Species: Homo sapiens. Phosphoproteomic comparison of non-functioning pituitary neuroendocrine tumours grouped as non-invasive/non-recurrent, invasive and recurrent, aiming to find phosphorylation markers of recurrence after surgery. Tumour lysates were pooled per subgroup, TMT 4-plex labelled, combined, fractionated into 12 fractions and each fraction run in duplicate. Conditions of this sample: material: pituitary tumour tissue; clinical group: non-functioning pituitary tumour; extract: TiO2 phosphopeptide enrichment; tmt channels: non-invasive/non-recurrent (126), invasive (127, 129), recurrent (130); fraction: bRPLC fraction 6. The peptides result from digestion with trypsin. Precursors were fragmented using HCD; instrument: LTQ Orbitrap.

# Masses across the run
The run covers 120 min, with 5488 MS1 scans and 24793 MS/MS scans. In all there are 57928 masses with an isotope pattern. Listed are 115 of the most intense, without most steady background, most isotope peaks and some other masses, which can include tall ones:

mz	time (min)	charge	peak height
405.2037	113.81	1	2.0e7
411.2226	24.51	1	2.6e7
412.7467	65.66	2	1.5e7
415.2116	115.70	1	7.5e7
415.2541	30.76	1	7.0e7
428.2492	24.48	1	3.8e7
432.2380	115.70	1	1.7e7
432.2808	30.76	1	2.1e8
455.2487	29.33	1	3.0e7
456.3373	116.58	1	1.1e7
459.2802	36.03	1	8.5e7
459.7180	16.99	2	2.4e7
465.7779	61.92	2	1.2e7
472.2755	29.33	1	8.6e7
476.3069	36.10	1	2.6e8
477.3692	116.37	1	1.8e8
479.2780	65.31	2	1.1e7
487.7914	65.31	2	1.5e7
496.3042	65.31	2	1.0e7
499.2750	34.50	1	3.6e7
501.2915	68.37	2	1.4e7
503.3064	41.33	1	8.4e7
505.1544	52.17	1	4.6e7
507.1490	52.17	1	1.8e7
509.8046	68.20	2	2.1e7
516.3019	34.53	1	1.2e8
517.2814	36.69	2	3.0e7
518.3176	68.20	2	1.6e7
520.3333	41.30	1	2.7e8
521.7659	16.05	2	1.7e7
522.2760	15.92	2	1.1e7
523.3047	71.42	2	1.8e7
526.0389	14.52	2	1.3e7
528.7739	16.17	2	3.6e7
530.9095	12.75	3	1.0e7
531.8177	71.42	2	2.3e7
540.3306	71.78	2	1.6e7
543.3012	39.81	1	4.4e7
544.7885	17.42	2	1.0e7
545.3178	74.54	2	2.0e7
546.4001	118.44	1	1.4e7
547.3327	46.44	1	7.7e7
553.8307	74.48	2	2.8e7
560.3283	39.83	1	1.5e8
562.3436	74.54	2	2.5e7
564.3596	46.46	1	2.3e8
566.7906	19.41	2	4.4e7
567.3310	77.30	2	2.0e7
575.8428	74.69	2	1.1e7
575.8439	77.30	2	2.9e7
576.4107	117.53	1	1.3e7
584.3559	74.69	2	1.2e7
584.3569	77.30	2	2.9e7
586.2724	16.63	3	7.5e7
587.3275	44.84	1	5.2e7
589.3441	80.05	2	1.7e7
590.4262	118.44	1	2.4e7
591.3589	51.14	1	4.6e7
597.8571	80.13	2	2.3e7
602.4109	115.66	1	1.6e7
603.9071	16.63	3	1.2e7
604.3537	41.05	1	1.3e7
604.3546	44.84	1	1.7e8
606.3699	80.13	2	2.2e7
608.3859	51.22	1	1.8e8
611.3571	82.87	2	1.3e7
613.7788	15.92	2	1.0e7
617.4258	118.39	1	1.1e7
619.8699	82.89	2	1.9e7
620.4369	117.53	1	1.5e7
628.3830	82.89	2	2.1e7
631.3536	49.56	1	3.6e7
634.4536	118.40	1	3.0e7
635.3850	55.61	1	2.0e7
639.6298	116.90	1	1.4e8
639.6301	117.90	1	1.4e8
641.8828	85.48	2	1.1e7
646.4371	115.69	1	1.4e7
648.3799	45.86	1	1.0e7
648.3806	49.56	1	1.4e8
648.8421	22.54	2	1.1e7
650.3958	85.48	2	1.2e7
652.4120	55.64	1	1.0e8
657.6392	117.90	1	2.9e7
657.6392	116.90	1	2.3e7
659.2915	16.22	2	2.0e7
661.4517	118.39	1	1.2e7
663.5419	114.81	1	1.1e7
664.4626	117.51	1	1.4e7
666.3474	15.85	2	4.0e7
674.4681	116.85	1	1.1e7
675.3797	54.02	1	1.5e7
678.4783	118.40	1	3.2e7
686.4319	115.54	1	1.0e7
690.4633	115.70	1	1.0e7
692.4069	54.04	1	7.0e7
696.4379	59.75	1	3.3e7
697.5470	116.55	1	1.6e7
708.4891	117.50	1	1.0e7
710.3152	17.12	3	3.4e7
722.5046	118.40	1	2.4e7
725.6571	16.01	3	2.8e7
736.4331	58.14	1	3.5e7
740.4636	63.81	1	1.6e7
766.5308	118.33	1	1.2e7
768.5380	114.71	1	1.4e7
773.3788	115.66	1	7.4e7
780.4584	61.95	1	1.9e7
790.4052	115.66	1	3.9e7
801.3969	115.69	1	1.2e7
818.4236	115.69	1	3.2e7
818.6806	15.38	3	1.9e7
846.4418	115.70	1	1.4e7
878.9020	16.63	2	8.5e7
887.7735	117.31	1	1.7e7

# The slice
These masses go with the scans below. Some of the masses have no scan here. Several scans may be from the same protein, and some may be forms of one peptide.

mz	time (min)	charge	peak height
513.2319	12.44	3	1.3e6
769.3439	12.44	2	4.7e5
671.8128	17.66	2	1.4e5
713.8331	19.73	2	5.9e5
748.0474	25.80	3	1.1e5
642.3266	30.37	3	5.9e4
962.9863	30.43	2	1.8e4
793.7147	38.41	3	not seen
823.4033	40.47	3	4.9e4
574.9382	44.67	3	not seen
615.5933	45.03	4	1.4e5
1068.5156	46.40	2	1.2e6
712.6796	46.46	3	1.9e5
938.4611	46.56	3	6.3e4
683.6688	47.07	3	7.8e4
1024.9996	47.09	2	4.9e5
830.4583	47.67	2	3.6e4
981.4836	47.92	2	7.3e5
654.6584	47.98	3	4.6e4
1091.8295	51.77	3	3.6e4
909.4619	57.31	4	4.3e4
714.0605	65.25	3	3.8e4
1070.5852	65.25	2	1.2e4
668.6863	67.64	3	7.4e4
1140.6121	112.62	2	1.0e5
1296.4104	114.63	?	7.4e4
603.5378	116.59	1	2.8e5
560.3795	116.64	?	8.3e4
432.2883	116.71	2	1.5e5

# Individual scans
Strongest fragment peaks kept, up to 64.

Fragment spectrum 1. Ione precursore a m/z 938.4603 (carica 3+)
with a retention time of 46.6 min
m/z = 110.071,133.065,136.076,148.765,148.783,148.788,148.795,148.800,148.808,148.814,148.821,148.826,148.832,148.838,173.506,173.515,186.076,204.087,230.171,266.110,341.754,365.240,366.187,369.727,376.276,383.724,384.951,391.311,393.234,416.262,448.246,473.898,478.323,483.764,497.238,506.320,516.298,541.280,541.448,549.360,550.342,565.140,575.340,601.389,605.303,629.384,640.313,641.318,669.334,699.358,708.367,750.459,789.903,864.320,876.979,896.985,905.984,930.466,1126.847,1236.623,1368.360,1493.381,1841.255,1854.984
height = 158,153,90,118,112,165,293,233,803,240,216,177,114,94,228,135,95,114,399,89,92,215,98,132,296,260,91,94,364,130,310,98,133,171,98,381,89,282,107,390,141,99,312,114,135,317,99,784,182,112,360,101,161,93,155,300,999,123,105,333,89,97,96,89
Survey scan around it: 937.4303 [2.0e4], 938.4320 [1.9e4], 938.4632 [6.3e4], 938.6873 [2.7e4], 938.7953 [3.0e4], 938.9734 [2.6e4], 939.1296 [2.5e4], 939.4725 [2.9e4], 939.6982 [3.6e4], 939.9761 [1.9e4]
Leading candidate: (tmt)-GTQLHEAN(deam)QQLQFENNAEDLQR - probable
From: Spectrin alpha chain, erythrocytic 1 (SPTA1, P02549)
Annotation: 416.26 (y3+ +LQR), 366.19 (y6++ +AED), 516.30 (b3+ +(tmt)-GTQ), 629.38 (b4+ +L), 383.72 (b5++ +H), 448.25 (b6++ +E), 483.76 (b7++ +A), 541.28 (b8++ +N(deam)), 605.30 (b9++ +Q), 669.33 (b10++ +Q), 789.90 (b12++ +LQ), 601.39 (a4+), 110.07 (imm H), 230.17 (cleaved tag)

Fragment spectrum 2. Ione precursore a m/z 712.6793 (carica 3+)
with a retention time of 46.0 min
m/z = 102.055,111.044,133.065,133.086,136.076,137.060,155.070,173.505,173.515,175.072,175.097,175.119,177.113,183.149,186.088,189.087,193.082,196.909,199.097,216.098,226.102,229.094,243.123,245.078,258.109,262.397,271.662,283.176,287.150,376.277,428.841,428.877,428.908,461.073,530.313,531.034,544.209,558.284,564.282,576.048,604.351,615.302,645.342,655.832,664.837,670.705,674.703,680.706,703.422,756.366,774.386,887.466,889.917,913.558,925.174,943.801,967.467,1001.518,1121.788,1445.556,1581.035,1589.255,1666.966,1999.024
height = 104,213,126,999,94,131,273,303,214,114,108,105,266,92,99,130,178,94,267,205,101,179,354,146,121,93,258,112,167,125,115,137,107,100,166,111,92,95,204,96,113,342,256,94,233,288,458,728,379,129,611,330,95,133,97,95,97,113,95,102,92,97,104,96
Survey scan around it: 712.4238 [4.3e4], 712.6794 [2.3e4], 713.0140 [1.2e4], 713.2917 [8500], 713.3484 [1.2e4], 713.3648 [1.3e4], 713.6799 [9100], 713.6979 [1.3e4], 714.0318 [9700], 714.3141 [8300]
Leading candidate: (tmt)-NSVDELNNNVEAVSQTSS - probable
From: Fibrinogen beta chain (FGB, P02675)
Annotation: 193.08 (y2+ +SS), 530.31 (b3+ +(tmt)-NSV), 645.34 (b4+ +D), 774.39 (b5+ +E), 887.47 (b6+ +L), 1001.52 (b7+ +N), 175.07 (y2-H2O+), 756.37 (b5-H2O+), 102.06 (imm E)

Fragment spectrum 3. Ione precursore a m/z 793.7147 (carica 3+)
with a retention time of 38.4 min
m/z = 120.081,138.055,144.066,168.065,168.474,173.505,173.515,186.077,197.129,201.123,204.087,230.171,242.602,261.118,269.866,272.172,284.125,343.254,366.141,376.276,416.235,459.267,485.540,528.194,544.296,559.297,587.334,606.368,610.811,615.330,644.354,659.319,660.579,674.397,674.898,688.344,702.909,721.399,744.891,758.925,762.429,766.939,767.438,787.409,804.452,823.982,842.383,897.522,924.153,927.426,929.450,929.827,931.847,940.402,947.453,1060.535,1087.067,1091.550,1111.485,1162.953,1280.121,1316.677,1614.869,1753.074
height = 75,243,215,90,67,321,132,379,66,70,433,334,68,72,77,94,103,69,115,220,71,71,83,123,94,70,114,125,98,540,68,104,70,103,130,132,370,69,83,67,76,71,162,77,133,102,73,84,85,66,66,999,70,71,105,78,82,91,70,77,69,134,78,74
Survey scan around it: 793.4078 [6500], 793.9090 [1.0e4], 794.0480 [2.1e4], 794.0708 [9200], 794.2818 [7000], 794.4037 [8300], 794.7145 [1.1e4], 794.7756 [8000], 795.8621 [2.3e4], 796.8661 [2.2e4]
Leading candidate: (tmt)-LDGESSELQEQM(ox)VEQQQR - probable
From: Myosin-14 (MYH14, Q7Z406)
Annotation: 559.30 (y4+), 688.34 (y5+ +E), 787.41 (y6+ +V), 343.25 (b1+ +(tmt)-L), 644.35 (b4+ +DGE), 947.45 (b7+ +SSE), 1060.54 (b8+ +L), 929.45 (b7-H2O+), 230.17 (cleaved tag)

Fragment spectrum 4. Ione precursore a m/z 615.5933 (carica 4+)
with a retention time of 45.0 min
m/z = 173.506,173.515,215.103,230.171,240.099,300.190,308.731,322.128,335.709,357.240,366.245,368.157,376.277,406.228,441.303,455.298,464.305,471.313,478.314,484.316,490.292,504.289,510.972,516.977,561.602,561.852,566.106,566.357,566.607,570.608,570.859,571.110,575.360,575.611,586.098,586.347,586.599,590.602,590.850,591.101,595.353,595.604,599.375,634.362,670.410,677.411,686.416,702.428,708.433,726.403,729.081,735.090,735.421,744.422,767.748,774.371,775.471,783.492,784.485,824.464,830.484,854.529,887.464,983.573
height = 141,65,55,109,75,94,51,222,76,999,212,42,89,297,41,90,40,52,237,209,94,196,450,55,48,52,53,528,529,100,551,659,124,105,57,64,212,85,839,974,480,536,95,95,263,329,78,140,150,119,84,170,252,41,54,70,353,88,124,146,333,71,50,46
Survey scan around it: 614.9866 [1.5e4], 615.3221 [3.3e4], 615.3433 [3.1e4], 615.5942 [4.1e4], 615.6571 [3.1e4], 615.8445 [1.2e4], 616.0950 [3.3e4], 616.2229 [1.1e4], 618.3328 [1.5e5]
Leading candidate: (tmt)-IQQAIENVDFS(ph)TAK(tmt)K(tmt) - uncertain / (tmt)-IQQAIENVDFST(ph)AK(tmt)K(tmt) - outside chance
From: Kinetochore-associated protein 1 (KNTC1, P50748)
Annotation (best match): 376.28 (y1+ +K(tmt)), 471.31 (b2+ +(tmt)-IQ), 599.38 (b3+ +Q), 670.41 (b4+ +A), 783.49 (b5+ +I), 591.10 (precursor-H3PO4++++), 230.17 (cleaved tag)

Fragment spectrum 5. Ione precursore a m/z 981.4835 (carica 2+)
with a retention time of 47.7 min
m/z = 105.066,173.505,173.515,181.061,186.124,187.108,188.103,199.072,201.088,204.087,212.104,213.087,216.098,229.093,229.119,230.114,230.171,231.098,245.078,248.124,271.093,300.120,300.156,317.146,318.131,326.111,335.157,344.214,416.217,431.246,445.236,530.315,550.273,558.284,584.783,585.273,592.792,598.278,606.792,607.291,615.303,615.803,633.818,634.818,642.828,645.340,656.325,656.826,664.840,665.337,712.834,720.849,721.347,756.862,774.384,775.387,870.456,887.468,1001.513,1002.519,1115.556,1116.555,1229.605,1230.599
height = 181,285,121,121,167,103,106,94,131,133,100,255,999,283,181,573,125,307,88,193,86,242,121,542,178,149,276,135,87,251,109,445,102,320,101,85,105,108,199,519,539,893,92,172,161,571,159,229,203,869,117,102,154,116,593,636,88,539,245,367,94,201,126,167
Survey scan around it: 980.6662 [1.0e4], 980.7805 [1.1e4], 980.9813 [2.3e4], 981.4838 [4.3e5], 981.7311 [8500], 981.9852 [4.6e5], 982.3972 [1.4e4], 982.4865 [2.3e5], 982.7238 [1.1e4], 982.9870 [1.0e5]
Against scan 2, this peptide measures about 174.06 Da lighter. The peaks in common include that scan's b3+, b4+, b5+, b6+ and b7+.
Leading candidate: (tmt)-NSVDELNNNVEAVSQT - secure
From: Fibrinogen beta chain (FGB, P02675)
Annotation: 248.12 (y2+ +QT), 335.16 (y3+ +S), 344.21 (b1+ +(tmt)-N), 431.25 (b2+ +S), 530.32 (b3+ +V), 645.34 (b4+ +D), 774.38 (b5+ +E), 887.47 (b6+ +L), 1001.51 (b7+ +N), 1115.56 (b8+ +N), 1229.61 (b9+ +N), 230.11 (y2-H2O+), 231.10 (y2-NH3+), 317.15 (y3-H2O+), 318.13 (y3-NH3+), 416.22 (y4-H2O+), 300.16 (internal VEA), 230.17 (cleaved tag), 1230.60 (b9+ iso1)

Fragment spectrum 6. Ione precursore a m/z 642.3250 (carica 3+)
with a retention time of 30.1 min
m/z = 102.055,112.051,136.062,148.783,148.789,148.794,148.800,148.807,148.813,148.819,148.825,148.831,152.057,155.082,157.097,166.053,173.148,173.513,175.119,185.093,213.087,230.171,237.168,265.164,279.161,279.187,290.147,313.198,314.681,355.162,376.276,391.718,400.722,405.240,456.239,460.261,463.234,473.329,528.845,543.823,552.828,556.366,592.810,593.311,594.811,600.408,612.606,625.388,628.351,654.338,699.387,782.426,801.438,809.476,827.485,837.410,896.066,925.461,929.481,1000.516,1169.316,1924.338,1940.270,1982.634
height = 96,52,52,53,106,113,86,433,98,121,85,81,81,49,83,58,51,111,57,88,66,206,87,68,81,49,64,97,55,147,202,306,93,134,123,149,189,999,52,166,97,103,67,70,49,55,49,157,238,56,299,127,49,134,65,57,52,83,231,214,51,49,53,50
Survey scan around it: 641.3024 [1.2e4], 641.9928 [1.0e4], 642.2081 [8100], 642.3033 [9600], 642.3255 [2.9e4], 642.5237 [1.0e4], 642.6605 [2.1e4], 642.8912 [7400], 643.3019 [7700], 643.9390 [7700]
Leading candidate: (tmt)-ETPAATEAPSST(ph)PK(tmt) - probable
From: Brain acid soluble protein 1 (BASP1, P80723)
Annotation: 376.28 (y1+ +K(tmt)), 473.33 (y2+ +P), 237.17 (y2++), 654.34 (y3+ +T(ph)), 925.46 (y6+ +PSS), 463.23 (y6++), 460.26 (b2+ +(tmt)-ET), 628.35 (b4+ +PA), 699.39 (b5+ +A), 929.48 (b7+ +TE), 1000.52 (b8+ +A), 556.37 (y3-H3PO4+), 827.49 (y6-H3PO4+), 782.43 (b6-H2O+), 102.06 (imm E), 230.17 (cleaved tag)

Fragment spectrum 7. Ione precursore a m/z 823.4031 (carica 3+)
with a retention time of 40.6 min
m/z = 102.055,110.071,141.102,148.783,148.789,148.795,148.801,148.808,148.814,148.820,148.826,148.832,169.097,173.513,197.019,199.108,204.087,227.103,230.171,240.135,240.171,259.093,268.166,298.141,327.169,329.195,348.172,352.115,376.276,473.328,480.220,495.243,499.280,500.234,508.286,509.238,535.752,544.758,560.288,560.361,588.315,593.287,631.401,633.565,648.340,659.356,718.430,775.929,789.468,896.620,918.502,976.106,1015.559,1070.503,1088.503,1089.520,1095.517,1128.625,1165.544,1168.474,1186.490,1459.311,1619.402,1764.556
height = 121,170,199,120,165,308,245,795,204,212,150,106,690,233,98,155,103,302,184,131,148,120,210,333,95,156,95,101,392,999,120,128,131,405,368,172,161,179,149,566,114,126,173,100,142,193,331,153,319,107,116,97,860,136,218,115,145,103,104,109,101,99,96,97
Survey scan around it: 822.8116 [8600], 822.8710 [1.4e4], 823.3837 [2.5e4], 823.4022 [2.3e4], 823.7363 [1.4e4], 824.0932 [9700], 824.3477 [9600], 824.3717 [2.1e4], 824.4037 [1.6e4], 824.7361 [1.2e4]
Leading candidate: (tmt)-AETS(ph)EGSGSAPAVPEASASPK(tmt) - uncertain / (tmt)-AET(ph)SEGSGSAPAVPEASASPK(tmt) - outside chance / (tmt)-AETSEGS(ph)GSAPAVPEASASPK(tmt) - outside chance
From: Methyl-CpG-binding protein 2 (MECP2, P51608)
Annotation (best match): 376.28 (y1+ +K(tmt)), 473.33 (y2+ +P), 560.36 (y3+ +S), 631.40 (y4+ +A), 718.43 (y5+ +S), 789.47 (y6+ +A), 918.50 (y7+ +E), 1015.56 (y8+ +P), 508.29 (y8++), 1186.49 (b10+), 499.28 (y8-H2O++), 1088.50 (b10-H3PO4+), 1168.47 (b10-H2O+), 240.14 (internal APA), 268.17 (internal PAV), 298.14 (internal PEA), 327.17 (internal SAPA), 102.06 (imm E), 230.17 (cleaved tag)

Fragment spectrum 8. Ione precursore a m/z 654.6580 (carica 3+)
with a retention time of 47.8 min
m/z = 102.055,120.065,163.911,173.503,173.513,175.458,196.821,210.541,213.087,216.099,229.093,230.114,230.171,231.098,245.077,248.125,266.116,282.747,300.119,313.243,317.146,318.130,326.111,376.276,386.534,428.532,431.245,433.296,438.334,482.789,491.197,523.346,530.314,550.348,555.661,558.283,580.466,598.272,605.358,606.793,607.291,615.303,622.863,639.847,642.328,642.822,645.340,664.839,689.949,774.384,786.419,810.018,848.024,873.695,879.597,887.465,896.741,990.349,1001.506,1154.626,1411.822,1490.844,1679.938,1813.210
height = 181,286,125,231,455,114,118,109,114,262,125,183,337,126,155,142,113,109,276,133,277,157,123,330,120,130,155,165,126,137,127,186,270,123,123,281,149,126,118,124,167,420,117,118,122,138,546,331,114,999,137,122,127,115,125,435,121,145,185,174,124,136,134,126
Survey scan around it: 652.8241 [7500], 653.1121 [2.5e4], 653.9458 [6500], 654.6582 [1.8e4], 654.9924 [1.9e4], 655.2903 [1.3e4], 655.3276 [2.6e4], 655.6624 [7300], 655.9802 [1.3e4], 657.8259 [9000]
The same neutral mass as scan 5, at another charge and at about the same time. Shared peaks include that scan's b2+, b3+, b4+, b5+, b6+, b7+ and y2+.
Leading candidate: (tmt)-NSVDELNNNVEAVSQT - secure
From: Fibrinogen beta chain (FGB, P02675)
Annotation: 120.07 (y1+ +T), 248.13 (y2+ +Q), 431.25 (b2+ +(tmt)-NS), 530.31 (b3+ +V), 645.34 (b4+ +D), 774.38 (b5+ +E), 887.47 (b6+ +L), 1001.51 (b7+ +N), 102.06 (y1-H2O+), 230.11 (y2-H2O+), 231.10 (y2-NH3+), 317.15 (y3-H2O+), 318.13 (y3-NH3+), 230.17 (cleaved tag)

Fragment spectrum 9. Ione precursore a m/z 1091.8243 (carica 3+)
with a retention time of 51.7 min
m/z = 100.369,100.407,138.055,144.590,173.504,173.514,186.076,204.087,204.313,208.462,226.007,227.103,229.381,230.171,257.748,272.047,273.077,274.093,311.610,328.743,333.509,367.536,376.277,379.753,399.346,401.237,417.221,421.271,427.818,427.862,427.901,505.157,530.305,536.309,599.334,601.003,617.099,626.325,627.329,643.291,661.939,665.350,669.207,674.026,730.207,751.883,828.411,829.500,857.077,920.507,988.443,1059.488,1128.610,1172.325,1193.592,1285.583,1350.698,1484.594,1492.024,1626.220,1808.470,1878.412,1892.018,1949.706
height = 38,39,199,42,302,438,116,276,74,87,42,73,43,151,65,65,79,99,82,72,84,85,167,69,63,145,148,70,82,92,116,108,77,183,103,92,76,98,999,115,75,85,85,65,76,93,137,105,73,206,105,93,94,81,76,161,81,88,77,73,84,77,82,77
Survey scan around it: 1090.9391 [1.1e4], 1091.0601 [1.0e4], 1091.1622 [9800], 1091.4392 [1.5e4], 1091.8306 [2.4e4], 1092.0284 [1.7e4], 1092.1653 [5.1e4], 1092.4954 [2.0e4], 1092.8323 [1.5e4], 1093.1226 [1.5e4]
Leading candidate: (tmt)-YLSLDTEVDEENALS(ph)PEAC(cam)YEC(cam)K(tmt) - outside chance / (tmt)-YLSLDT(ph)EVDEENALSPEAC(cam)YEC(cam)K(tmt) - outside chance / (tmt)-YLS(ph)LDTEVDEENALSPEAC(cam)YEC(cam)K(tmt) - outside chance
From: Fibrillin-2 (FBN2, P35556)
Annotation (best match): 376.28 (y1+ +K(tmt)), 536.31 (y2+ +C(cam)), 665.35 (y3+ +E), 828.41 (y4+ +Y), 988.44 (y5+ +C(cam)), 1059.49 (y6+ +A), 1285.58 (y8+ +PE), 643.29 (y8++), 230.17 (cleaved tag)

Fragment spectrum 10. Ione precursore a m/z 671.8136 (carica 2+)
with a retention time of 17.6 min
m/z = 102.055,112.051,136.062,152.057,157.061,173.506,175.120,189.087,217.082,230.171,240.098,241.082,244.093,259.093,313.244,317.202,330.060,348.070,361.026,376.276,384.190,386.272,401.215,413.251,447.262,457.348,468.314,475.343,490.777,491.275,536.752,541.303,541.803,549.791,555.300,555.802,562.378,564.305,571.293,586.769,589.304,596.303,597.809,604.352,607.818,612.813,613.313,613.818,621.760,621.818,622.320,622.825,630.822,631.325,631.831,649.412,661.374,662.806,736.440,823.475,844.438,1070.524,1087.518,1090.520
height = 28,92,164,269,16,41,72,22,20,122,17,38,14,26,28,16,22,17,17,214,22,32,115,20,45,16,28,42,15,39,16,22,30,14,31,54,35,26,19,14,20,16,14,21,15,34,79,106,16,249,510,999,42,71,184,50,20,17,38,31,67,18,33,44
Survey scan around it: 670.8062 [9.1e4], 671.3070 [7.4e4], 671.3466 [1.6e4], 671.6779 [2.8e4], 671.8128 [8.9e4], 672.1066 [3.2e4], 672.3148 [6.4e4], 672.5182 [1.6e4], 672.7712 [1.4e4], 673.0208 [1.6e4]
Leading candidate: (tmt)-SSSLGNS(ph)PER - secure
From: Alpha-tubulin N-acetyltransferase 1 (ATAT1, Q5SQI0)
Annotation: 175.12 (y1+ +R), 401.22 (y3+ +PE), 317.20 (b1+ +(tmt)-S), 604.35 (b4+ +SSL), 661.37 (b5+ +G), 384.19 (y3-NH3+), 844.44 (b7-H3PO4+), 622.83 (precursor-H3PO4++), 662.81 (precursor-H2O++), 102.06 (imm E), 230.17 (cleaved tag)

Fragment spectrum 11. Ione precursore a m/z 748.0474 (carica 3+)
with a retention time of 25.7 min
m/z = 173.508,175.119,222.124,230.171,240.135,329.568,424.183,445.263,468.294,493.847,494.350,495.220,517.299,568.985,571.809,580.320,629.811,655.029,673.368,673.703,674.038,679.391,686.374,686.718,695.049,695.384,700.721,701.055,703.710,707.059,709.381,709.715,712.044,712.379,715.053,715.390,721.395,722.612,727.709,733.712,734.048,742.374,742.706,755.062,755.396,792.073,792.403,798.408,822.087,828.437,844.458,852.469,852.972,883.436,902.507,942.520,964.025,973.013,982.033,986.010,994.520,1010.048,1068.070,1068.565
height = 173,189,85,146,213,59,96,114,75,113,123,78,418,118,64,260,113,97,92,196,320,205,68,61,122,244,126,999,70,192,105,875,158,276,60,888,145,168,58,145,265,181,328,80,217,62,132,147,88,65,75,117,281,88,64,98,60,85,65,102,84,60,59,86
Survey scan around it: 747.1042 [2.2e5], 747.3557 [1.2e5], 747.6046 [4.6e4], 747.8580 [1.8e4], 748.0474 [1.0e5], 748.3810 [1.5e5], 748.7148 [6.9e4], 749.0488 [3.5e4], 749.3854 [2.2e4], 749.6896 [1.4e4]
Leading candidate: (tmt)-GGTPAGSARGS(ph)PTRPNPPVR at M+1 - favoured
From: Isoform LCRMP-4 of Dihydropyrimidinase-related protein 3 (DPYSL3, Q14195-2) (or a close relative), if the peptide is right
Annotation: 175.12 (y1+ +R), 468.29 (y4+ +PPV), 679.39 (y6+ +PN), 517.30 (y9++ +PTR), 445.26 (b3+ +(tmt)-GGT), 828.44 (b8+), 580.32 (y11-H3PO4++), 230.17 (cleaved tag)

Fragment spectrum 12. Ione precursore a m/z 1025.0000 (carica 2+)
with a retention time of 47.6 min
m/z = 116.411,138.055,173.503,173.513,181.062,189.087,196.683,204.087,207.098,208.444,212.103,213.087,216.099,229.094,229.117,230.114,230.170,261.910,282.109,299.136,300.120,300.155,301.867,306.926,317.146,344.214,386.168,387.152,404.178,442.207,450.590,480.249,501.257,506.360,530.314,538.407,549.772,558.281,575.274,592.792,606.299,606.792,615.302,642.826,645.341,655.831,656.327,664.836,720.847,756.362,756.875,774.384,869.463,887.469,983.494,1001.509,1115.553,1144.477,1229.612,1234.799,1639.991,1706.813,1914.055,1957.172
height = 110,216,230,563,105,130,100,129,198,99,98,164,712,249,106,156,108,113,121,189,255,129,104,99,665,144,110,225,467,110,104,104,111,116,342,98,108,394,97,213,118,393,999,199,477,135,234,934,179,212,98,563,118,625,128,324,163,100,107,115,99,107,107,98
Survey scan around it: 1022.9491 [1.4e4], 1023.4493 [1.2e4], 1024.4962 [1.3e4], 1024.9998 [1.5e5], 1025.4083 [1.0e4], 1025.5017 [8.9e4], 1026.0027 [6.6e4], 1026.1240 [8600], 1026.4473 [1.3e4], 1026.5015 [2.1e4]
Compared with scan 2, the neutral mass is about 87.03 Da lighter. Recurring here: scan 2's b3+, b4+, b5+, b6+ and b7+.
Leading candidate: (tmt)-NSVDELNNNVEAVSQTS - secure
From: Fibrinogen beta chain (FGB, P02675)
Annotation: 207.10 (y2+ +TS), 344.21 (b1+ +(tmt)-N), 530.31 (b3+ +SV), 645.34 (b4+ +D), 774.38 (b5+ +E), 887.47 (b6+ +L), 1001.51 (b7+ +N), 1115.55 (b8+ +N), 189.09 (y2-H2O+), 317.15 (y3-H2O+), 404.18 (y4-H2O+), 575.27 (y6-NH3+), 869.46 (b6-H2O+), 983.49 (b7-H2O+), 300.16 (internal VEA), 442.21 (internal NNNV), 230.17 (cleaved tag)

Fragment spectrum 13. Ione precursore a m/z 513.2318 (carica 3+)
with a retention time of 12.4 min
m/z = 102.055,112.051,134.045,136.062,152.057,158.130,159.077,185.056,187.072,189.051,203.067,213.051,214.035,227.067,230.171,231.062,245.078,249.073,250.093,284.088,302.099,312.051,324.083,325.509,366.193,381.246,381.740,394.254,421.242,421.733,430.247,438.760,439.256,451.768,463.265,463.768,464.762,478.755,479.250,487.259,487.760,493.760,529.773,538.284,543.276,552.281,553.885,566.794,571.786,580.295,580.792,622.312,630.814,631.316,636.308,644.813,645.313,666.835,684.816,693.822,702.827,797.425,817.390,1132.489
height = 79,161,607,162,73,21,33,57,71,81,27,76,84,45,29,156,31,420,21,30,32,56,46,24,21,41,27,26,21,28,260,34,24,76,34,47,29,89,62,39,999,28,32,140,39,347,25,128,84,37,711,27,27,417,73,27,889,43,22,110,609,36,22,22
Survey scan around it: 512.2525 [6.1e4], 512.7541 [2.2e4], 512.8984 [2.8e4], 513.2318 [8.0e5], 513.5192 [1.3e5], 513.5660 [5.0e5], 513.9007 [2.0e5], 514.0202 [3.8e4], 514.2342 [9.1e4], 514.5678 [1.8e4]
Leading candidate: (tmt)-KRETDDEGEDD - favoured / K(tmt)RETDDEGEDD - outside chance
From: Acidic leucine-rich nuclear phosphoprotein 32 family member B (ANP32B, Q92688)
Annotation (best match): 134.05 (y1+ +D), 249.07 (y2+ +D), 430.25 (b5++), 487.76 (b6++ +D), 552.28 (b7++ +E), 580.79 (b8++ +G), 645.31 (b9++ +E), 702.83 (b10++ +D), 231.06 (y2-H2O+), 421.24 (b5-H2O++), 421.73 (b5-NH3++), 478.76 (b6-H2O++), 479.25 (b6-NH3++), 543.28 (b7-H2O++), 571.79 (b8-H2O++), 636.31 (b9-H2O++), 693.82 (b10-H2O++), 159.08 (internal EG-CO), 187.07 (internal EG), 227.07 (internal DE-H2O), 245.08 (internal DE), 284.09 (internal DEG-H2O), 302.10 (internal DEG), 102.06 (imm E), 230.17 (cleaved tag)

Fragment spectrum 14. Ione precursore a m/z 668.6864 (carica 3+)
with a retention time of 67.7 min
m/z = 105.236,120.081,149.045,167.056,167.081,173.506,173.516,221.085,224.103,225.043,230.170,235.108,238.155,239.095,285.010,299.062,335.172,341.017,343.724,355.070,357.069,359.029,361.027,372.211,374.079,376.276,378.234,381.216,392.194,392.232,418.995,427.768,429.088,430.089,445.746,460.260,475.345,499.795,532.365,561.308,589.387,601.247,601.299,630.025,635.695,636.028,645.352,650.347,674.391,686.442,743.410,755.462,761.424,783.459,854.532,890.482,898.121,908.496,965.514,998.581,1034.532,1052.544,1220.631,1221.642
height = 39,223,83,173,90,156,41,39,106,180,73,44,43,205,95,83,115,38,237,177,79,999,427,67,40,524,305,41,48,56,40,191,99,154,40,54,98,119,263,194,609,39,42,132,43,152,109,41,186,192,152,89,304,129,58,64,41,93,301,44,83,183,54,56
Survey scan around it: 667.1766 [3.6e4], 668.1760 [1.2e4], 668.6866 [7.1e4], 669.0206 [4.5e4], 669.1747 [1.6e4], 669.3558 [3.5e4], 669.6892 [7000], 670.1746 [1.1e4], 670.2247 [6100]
Leading candidate: (tmt)-TETISFGSVS(ph)PGGVK(tmt) - secure
From: Isoform 2 of Band 4.1-like protein 3 (EPB41L3, Q9Y2J2-2) (or a close relative)
Annotation: 376.28 (y1+ +K(tmt)), 475.35 (y2+ +V), 532.37 (y3+ +G), 589.39 (y4+ +G), 686.44 (y5+ +P), 343.72 (y5++), 460.26 (b2+ +(tmt)-TE), 561.31 (b3+ +T), 674.39 (b4+ +I), 761.42 (b5+ +S), 908.50 (b6+ +F), 965.51 (b7+ +G), 1052.54 (b8+ +S), 755.46 (y6-H3PO4+), 378.23 (y6-H3PO4++), 854.53 (y7-H3PO4+), 427.77 (y7-H3PO4++), 998.58 (y9-H3PO4+), 499.80 (y9-H3PO4++), 743.41 (b5-H2O+), 890.48 (b6-H2O+), 1034.53 (b8-H2O+), 1220.63 (b10-H3PO4+), 636.03 (precursor-H3PO4+++), 235.11 (internal SF), 120.08 (imm F), 230.17 (cleaved tag), 1221.64 (b10-H3PO4+ iso1)

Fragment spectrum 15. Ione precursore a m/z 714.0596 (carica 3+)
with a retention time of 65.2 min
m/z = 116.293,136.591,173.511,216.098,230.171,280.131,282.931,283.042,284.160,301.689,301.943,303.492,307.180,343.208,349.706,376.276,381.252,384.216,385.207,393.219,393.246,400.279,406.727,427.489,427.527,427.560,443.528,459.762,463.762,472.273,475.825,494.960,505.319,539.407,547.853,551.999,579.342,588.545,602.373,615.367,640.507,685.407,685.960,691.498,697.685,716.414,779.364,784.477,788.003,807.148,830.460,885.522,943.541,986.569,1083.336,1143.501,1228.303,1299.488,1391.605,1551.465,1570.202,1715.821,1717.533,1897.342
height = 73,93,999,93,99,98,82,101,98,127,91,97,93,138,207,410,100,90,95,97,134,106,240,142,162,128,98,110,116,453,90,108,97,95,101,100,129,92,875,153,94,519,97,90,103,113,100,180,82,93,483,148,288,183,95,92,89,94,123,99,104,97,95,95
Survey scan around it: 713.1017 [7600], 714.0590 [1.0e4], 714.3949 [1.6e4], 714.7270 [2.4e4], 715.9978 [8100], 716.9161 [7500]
Leading candidate: (tmt)-GISQTNLITTVT(ph)PEK(tmt) - secure
From: Isoform 2 of Band 4.1-like protein 3 (EPB41L3, Q9Y2J2-2) (or a close relative)
Annotation: 376.28 (y1+ +K(tmt)), 505.32 (y2+ +E), 602.37 (y3+ +P), 301.69 (y3++), 400.28 (b2+ +(tmt)-GI), 615.37 (b4+ +SQ), 716.41 (b5+ +T), 830.46 (b6+ +N), 943.54 (b7+ +L), 685.41 (y4-H3PO4+), 343.21 (y4-H3PO4++), 784.48 (y5-H3PO4+), 885.52 (y6-H3PO4+), 986.57 (y7-H3PO4+), 230.17 (cleaved tag)

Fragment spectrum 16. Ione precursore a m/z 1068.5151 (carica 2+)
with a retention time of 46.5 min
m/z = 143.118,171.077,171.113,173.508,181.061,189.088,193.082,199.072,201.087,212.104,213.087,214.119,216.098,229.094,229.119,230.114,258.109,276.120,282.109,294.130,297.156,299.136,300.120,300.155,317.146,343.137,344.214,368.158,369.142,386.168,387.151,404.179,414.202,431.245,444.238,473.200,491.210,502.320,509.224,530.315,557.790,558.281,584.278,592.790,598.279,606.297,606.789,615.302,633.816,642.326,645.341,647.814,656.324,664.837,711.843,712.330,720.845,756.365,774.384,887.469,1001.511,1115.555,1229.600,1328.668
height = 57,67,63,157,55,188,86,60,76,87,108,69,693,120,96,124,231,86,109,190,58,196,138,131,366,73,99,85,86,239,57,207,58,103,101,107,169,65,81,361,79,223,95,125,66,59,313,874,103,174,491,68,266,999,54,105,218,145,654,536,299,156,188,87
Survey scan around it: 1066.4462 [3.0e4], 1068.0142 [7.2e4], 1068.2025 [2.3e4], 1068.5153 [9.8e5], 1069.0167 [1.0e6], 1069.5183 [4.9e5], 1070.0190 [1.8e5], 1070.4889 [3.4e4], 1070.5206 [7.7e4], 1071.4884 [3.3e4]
The same neutral mass as scan 2, at another charge and at about the same time. Shared peaks include that scan's b3+, b4+, b5+, b6+, b7+ and y2+.
Leading candidate: (tmt)-NSVDELNNNVEAVSQTSS - secure
From: Fibrinogen beta chain (FGB, P02675)
Annotation: 193.08 (y2+ +SS), 294.13 (y3+ +T), 509.22 (y5+ +SQ), 344.21 (b1+ +(tmt)-N), 431.25 (b2+ +S), 530.32 (b3+ +V), 645.34 (b4+ +D), 774.38 (b5+ +E), 887.47 (b6+ +L), 1001.51 (b7+ +N), 1115.56 (b8+ +N), 1229.60 (b9+ +N), 1328.67 (b10+ +V), 276.12 (y3-H2O+), 404.18 (y4-H2O+), 491.21 (y5-H2O+), 502.32 (a3+), 299.14 (internal SQT-H2O), 300.16 (internal VEA), 317.15 (internal SQT), 343.14 (internal NNN), 414.20 (internal NVEA)

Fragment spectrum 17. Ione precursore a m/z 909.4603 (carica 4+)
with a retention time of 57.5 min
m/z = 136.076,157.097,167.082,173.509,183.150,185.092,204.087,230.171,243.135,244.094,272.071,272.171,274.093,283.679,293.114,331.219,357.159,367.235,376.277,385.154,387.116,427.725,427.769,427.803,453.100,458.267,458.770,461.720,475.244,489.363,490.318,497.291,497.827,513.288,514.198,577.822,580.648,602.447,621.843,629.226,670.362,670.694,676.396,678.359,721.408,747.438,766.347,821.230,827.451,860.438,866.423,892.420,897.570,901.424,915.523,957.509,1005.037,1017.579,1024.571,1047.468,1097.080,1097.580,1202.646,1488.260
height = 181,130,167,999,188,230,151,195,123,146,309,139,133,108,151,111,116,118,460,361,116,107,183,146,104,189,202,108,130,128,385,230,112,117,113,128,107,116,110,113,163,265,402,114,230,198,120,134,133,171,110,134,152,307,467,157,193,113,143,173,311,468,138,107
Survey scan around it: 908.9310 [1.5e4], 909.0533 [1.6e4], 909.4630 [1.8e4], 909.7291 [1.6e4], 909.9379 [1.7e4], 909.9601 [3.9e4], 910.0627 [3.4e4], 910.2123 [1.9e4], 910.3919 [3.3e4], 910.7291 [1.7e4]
Leading candidate: (tmt)-TPS(ph)PPEEPSPLPSPTASPNHTLAPASPAPARPR at M+1 - favoured / (tmt)-TPS(ph)PPEEPSPLPSPTASPN(deam)HTLAPASPAPARPR - outside chance
From: Amphiphysin (AMPH, P49418)
Annotation (best match): 272.17 (y2+ +PR), 721.41 (y14++), 580.65 (y17+++ +SPN), 1005.04 (y20++ +PTA), 670.36 (y20+++), 1097.08 (y22++ +PS), 331.22 (b1+ +(tmt)-T), 1047.47 (b7+), 497.29 (b3-H3PO4+), 230.17 (cleaved tag), 670.69 (y20+++ iso1), 1097.58 (y22++ iso1)

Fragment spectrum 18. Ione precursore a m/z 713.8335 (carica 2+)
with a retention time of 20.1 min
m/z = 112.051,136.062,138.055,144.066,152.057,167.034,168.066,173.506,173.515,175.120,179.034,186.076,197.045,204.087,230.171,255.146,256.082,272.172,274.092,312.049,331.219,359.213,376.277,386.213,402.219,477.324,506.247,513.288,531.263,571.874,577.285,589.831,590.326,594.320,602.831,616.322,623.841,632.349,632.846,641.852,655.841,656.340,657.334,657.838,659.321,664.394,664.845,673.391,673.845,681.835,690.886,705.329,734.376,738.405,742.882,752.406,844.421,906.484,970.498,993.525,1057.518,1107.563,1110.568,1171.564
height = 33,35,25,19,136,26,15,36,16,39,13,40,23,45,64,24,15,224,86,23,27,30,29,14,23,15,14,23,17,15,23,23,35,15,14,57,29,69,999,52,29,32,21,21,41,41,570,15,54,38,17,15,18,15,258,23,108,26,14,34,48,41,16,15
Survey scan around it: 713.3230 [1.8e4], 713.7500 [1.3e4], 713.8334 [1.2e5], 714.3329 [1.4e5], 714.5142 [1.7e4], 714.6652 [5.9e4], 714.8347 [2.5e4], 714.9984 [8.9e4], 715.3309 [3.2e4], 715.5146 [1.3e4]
Leading candidate: (tmt)-EM(ox)APQSVS(ph)PR - favoured / (tmt)-EM(ox)APQS(ph)VSPR - outside chance
From: Prospero homeobox protein 1 (PROX1, Q92786)
Annotation (best match): 175.12 (y1+ +R), 272.17 (y2+ +P), 359.21 (b1+ +(tmt)-E), 506.25 (b2+ +M(ox)), 577.29 (b3+ +A), 255.15 (y2-NH3+), 752.41 (y7-H3PO4+), 513.29 (b3-CH4SO+), 738.41 (b5-CH4SO+), 1057.52 (b8-H3PO4+), 331.22 (a1+), 664.85 (precursor-H3PO4++), 681.84 (precursor-CH4SO++), 705.33 (precursor-NH3++), 230.17 (cleaved tag)

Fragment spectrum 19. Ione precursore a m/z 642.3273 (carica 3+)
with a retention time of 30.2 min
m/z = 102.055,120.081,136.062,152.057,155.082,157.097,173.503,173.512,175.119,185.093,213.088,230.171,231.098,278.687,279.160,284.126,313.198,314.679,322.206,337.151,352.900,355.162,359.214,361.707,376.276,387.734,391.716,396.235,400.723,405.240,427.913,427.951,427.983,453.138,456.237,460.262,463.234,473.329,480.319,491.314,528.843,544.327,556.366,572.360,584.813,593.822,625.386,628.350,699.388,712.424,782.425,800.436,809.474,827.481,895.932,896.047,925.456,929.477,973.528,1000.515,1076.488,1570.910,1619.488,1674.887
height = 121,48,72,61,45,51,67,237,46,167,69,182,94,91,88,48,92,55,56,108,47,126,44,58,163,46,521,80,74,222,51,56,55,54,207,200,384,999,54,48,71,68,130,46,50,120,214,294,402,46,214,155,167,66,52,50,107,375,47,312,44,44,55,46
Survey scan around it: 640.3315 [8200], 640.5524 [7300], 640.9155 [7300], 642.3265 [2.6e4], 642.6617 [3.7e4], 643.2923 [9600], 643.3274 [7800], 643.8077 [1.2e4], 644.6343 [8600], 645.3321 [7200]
Same precursor as scan 6 and at about the same time. Recurring here: that scan's b4+, b5+, b7+, b8+, y1+, y2+, y6+ and y6++.
Leading candidate: (tmt)-ETPAATEAPSST(ph)PK(tmt) - secure
From: Brain acid soluble protein 1 (BASP1, P80723)
Annotation: 376.28 (y1+ +K(tmt)), 473.33 (y2+ +P), 925.46 (y6+), 463.23 (y6++), 359.21 (b1+ +(tmt)-E), 460.26 (b2+ +T), 628.35 (b4+ +PA), 699.39 (b5+ +A), 800.44 (b6+ +T), 929.48 (b7+ +E), 1000.52 (b8+ +A), 556.37 (y3-H3PO4+), 278.69 (y3-H3PO4++), 322.21 (y4-H3PO4++), 827.48 (y6-H3PO4+), 782.43 (b6-H2O+), 157.10 (internal PS-CO), 185.09 (internal PS), 213.09 (internal TE-H2O), 231.10 (internal TE), 453.14 (internal PSST(ph)), 102.06 (imm E), 230.17 (cleaved tag)

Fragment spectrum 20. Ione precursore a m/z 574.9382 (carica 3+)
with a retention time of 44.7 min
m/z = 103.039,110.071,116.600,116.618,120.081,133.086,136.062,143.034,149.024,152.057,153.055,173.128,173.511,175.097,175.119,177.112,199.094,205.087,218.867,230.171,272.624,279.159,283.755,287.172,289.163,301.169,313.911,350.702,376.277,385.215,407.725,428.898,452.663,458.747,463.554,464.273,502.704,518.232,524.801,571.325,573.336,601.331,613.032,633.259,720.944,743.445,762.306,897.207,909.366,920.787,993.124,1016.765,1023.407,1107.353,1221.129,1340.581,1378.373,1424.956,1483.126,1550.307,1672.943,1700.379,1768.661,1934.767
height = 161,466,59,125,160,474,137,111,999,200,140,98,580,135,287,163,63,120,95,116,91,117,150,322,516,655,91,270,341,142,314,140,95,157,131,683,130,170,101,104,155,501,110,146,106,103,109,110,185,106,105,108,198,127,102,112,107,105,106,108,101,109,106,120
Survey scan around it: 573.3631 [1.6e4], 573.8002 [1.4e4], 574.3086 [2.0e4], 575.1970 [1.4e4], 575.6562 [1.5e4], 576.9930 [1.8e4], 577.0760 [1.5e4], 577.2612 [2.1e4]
Leading candidate: (tmt)-SFHVNFEDNDNR - secure
From: Carbonic anhydrase 1 (CA1, P00915)
Annotation: 175.12 (y1+ +R), 289.16 (y2+ +N), 518.23 (y4+ +ND), 633.26 (y5+ +D), 762.31 (y6+ +E), 909.37 (y7+ +F), 1023.41 (y8+ +N), 464.27 (b2+ +(tmt)-SF), 601.33 (b3+ +H), 301.17 (b3++), 350.70 (b4++ +V), 407.73 (b5++ +N), 573.34 (a3+), 110.07 (imm H), 120.08 (imm F), 230.17 (cleaved tag)

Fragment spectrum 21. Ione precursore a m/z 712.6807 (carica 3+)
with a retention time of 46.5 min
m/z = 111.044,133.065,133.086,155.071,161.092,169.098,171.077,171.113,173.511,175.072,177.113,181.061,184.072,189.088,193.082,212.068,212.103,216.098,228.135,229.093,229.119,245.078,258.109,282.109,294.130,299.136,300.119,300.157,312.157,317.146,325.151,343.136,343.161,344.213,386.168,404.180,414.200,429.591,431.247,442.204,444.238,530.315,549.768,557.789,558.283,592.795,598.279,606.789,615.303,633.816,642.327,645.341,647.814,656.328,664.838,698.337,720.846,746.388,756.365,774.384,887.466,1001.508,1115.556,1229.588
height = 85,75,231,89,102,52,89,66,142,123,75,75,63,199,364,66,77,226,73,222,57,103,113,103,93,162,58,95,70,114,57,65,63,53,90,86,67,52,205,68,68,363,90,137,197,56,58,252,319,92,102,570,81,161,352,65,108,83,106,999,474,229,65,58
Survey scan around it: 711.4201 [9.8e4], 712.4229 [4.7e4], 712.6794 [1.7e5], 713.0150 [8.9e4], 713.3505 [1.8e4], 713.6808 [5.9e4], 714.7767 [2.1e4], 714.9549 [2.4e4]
The same precursor as scan 2. Shared peaks include that scan's b3+, b4+, b5+, b6+, b7+ and y2+.
Leading candidate: (tmt)-NSVDELNNNVEAVSQTSS - secure
From: Fibrinogen beta chain (FGB, P02675)
Annotation: 193.08 (y2+ +SS), 294.13 (y3+ +T), 598.28 (y17+++), 344.21 (b1+ +(tmt)-N), 431.25 (b2+ +S), 530.32 (b3+ +V), 645.34 (b4+ +D), 774.38 (b5+ +E), 887.47 (b6+ +L), 1001.51 (b7+ +N), 1115.56 (b8+ +N), 1229.59 (b9+ +N), 175.07 (y2-H2O+), 404.18 (y4-H2O+), 756.37 (b5-H2O+), 746.39 (a5+), 161.09 (internal TS-CO), 171.08 (internal TS-H2O), 171.11 (internal AV), 189.09 (internal TS), 216.10 (internal SQ), 228.14 (internal LN), 229.09 (internal NN), 229.12 (internal VE), 245.08 (internal DE), 299.14 (internal SQT-H2O), 300.16 (internal VEA), 317.15 (internal SQT), 325.15 (internal NVE-H2O), 343.14 (internal NNN), 343.16 (internal NVE), 414.20 (internal NVEA), 442.20 (internal NNNV)

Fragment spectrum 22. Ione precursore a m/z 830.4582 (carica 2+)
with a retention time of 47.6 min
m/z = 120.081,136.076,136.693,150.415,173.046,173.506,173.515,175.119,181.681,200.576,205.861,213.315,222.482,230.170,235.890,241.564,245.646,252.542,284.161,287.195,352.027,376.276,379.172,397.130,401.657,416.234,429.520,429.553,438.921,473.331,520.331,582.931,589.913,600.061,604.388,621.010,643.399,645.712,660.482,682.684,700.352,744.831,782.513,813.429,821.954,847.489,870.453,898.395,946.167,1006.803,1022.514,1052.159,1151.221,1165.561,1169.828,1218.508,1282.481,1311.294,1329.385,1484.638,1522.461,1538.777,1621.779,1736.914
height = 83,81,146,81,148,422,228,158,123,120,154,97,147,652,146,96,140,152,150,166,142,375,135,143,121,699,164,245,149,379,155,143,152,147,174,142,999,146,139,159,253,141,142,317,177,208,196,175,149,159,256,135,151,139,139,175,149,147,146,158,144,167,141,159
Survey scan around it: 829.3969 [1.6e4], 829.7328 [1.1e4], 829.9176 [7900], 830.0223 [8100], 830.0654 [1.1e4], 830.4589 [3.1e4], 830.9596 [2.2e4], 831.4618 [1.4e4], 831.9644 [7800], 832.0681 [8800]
Leading candidate: (tmt)-GEP(ox)GNIGFP(ox)GPK(tmt) - favoured
From: Collagen alpha-2(I) chain (COL1A2, P08123), if the peptide is right
Annotation: 376.28 (y1+ +K(tmt)), 473.33 (y2+ +P), 643.40 (y4+ +P(ox)G), 847.49 (y6+ +GF), 287.20 (b1+ +(tmt)-G), 416.23 (b2+ +E), 700.35 (b5+ +P(ox)GN), 813.43 (b6+ +I), 870.45 (b7+ +G), 821.95 (precursor-NH3++), 120.08 (imm F), 230.17 (cleaved tag)

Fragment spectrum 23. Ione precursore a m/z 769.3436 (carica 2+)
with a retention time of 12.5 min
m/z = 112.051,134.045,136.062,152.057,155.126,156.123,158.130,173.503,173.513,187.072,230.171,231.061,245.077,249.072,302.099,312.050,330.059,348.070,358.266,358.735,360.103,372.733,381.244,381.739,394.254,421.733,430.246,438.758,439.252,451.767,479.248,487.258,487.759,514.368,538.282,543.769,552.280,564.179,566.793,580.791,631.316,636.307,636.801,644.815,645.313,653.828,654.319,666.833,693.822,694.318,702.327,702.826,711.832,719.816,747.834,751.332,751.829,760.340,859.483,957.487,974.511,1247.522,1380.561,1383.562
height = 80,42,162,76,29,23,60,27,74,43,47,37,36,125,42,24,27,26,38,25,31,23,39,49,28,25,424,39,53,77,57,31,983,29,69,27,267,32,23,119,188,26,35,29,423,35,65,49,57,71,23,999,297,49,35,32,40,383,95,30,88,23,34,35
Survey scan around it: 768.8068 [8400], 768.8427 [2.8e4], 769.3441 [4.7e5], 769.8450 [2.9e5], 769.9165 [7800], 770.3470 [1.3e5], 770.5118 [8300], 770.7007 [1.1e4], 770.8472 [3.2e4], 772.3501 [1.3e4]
Leading candidate: (tmt)-KRETDDEGEDD - probable
From: Acidic leucine-rich nuclear phosphoprotein 32 family member B (ANP32B, Q92688)
Annotation: 134.05 (y1+ +D), 249.07 (y2+ +D), 564.18 (y5+ +EGE), 358.27 (b1+ +(tmt)-K), 514.37 (b2+ +R), 859.48 (b5+ +ETD), 430.25 (b5++), 974.51 (b6+ +D), 487.76 (b6++), 552.28 (b7++ +E), 580.79 (b8++ +G), 645.31 (b9++ +E), 702.83 (b10++ +D), 231.06 (y2-H2O+), 360.10 (y3-H2O+), 421.73 (b5-NH3++), 957.49 (b6-NH3+), 479.25 (b6-NH3++), 543.77 (b7-NH3++), 636.31 (b9-H2O++), 636.80 (b9-NH3++), 693.82 (b10-H2O++), 694.32 (b10-NH3++), 760.34 (precursor-H2O++), 187.07 (internal EG), 245.08 (internal DE), 302.10 (internal DEG), 230.17 (cleaved tag)

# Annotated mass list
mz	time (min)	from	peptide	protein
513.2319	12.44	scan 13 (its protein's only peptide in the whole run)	(tmt)-KRETDDEGEDD (site uncertain)	ANP32B (rests on one peptide)
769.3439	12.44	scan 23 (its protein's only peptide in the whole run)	(tmt)-KRETDDEGEDD	ANP32B (rests on one peptide)
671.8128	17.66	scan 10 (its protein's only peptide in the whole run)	(tmt)-SSSLGNS(ph)PER	ATAT1 (rests on one peptide)
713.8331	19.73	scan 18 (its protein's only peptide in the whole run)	(tmt)-EM(ox)APQSVS(ph)PR (site uncertain)	PROX1 (rests on one peptide)
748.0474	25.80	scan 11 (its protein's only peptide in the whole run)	(tmt)-GGTPAGSARGS(ph)PTRPNPPVR at M+1 (uncertain)	DPYSL3 (or a close relative), if the peptide is right (rests on one peptide)
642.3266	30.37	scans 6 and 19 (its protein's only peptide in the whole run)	(tmt)-ETPAATEAPSST(ph)PK(tmt)	BASP1 (rests on one peptide)
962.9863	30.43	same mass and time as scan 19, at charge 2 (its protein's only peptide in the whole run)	(tmt)-ETPAATEAPSST(ph)PK(tmt)	BASP1 (rests on one peptide)
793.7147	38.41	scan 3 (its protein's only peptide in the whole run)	(tmt)-LDGESSELQEQM(ox)VEQQQR	MYH14 (rests on one peptide)
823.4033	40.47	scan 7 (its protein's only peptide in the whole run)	(tmt)-AETS(ph)EGSGSAPAVPEASASPK(tmt) (site uncertain)	MECP2 (rests on one peptide)
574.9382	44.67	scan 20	(tmt)-SFHVNFEDNDNR	CA1
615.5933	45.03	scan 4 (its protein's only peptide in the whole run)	(tmt)-IQQAIENVDFS(ph)TAK(tmt)K(tmt) (site uncertain)	KNTC1 (rests on one peptide)
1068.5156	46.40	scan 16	(tmt)-NSVDELNNNVEAVSQTSS	FGB
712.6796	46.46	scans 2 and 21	(tmt)-NSVDELNNNVEAVSQTSS	FGB
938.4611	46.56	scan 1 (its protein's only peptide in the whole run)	(tmt)-GTQLHEAN(deam)QQLQFENNAEDLQR	SPTA1 (rests on one peptide)
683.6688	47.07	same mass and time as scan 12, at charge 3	(tmt)-NSVDELNNNVEAVSQTS	FGB
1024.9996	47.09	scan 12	(tmt)-NSVDELNNNVEAVSQTS	FGB
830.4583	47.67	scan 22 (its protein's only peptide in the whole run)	(tmt)-GEP(ox)GNIGFP(ox)GPK(tmt) (uncertain)	COL1A2, if the peptide is right (rests on one peptide)
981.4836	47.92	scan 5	(tmt)-NSVDELNNNVEAVSQT	FGB
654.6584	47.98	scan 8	(tmt)-NSVDELNNNVEAVSQT	FGB
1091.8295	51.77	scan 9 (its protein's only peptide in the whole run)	(tmt)-YLSLDTEVDEENALS(ph)PEAC(cam)YEC(cam)K(tmt) (site uncertain)	FBN2 (rests on one peptide)
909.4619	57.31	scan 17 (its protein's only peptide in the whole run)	(tmt)-TPS(ph)PPEEPSPLPSPTASPNHTLAPASPAPARPR at M+1 (uncertain)	AMPH (rests on one peptide)
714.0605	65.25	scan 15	(tmt)-GISQTNLITTVT(ph)PEK(tmt)	EPB41L3 (or a close relative)
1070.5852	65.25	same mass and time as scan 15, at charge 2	(tmt)-GISQTNLITTVT(ph)PEK(tmt)	EPB41L3 (or a close relative)
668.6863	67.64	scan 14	(tmt)-TETISFGSVS(ph)PGGVK(tmt)	EPB41L3 (or a close relative)
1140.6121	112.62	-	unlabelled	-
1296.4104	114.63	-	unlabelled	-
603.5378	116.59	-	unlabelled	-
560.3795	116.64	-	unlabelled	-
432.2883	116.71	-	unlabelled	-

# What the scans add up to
- Scans 2, 5, 8, 12, 16 and 21: 3 peptides of Fibrinogen beta chain (FGB, P02675). These scans cover residues 125-142 of its 491 residues.
- Scans 14 and 15: 2 peptides of Isoform 2 of Band 4.1-like protein 3 (EPB41L3, Q9Y2J2-2). These scans cover residues 476-490 and 731-745 of its 865 residues. Each could also come from a close relative.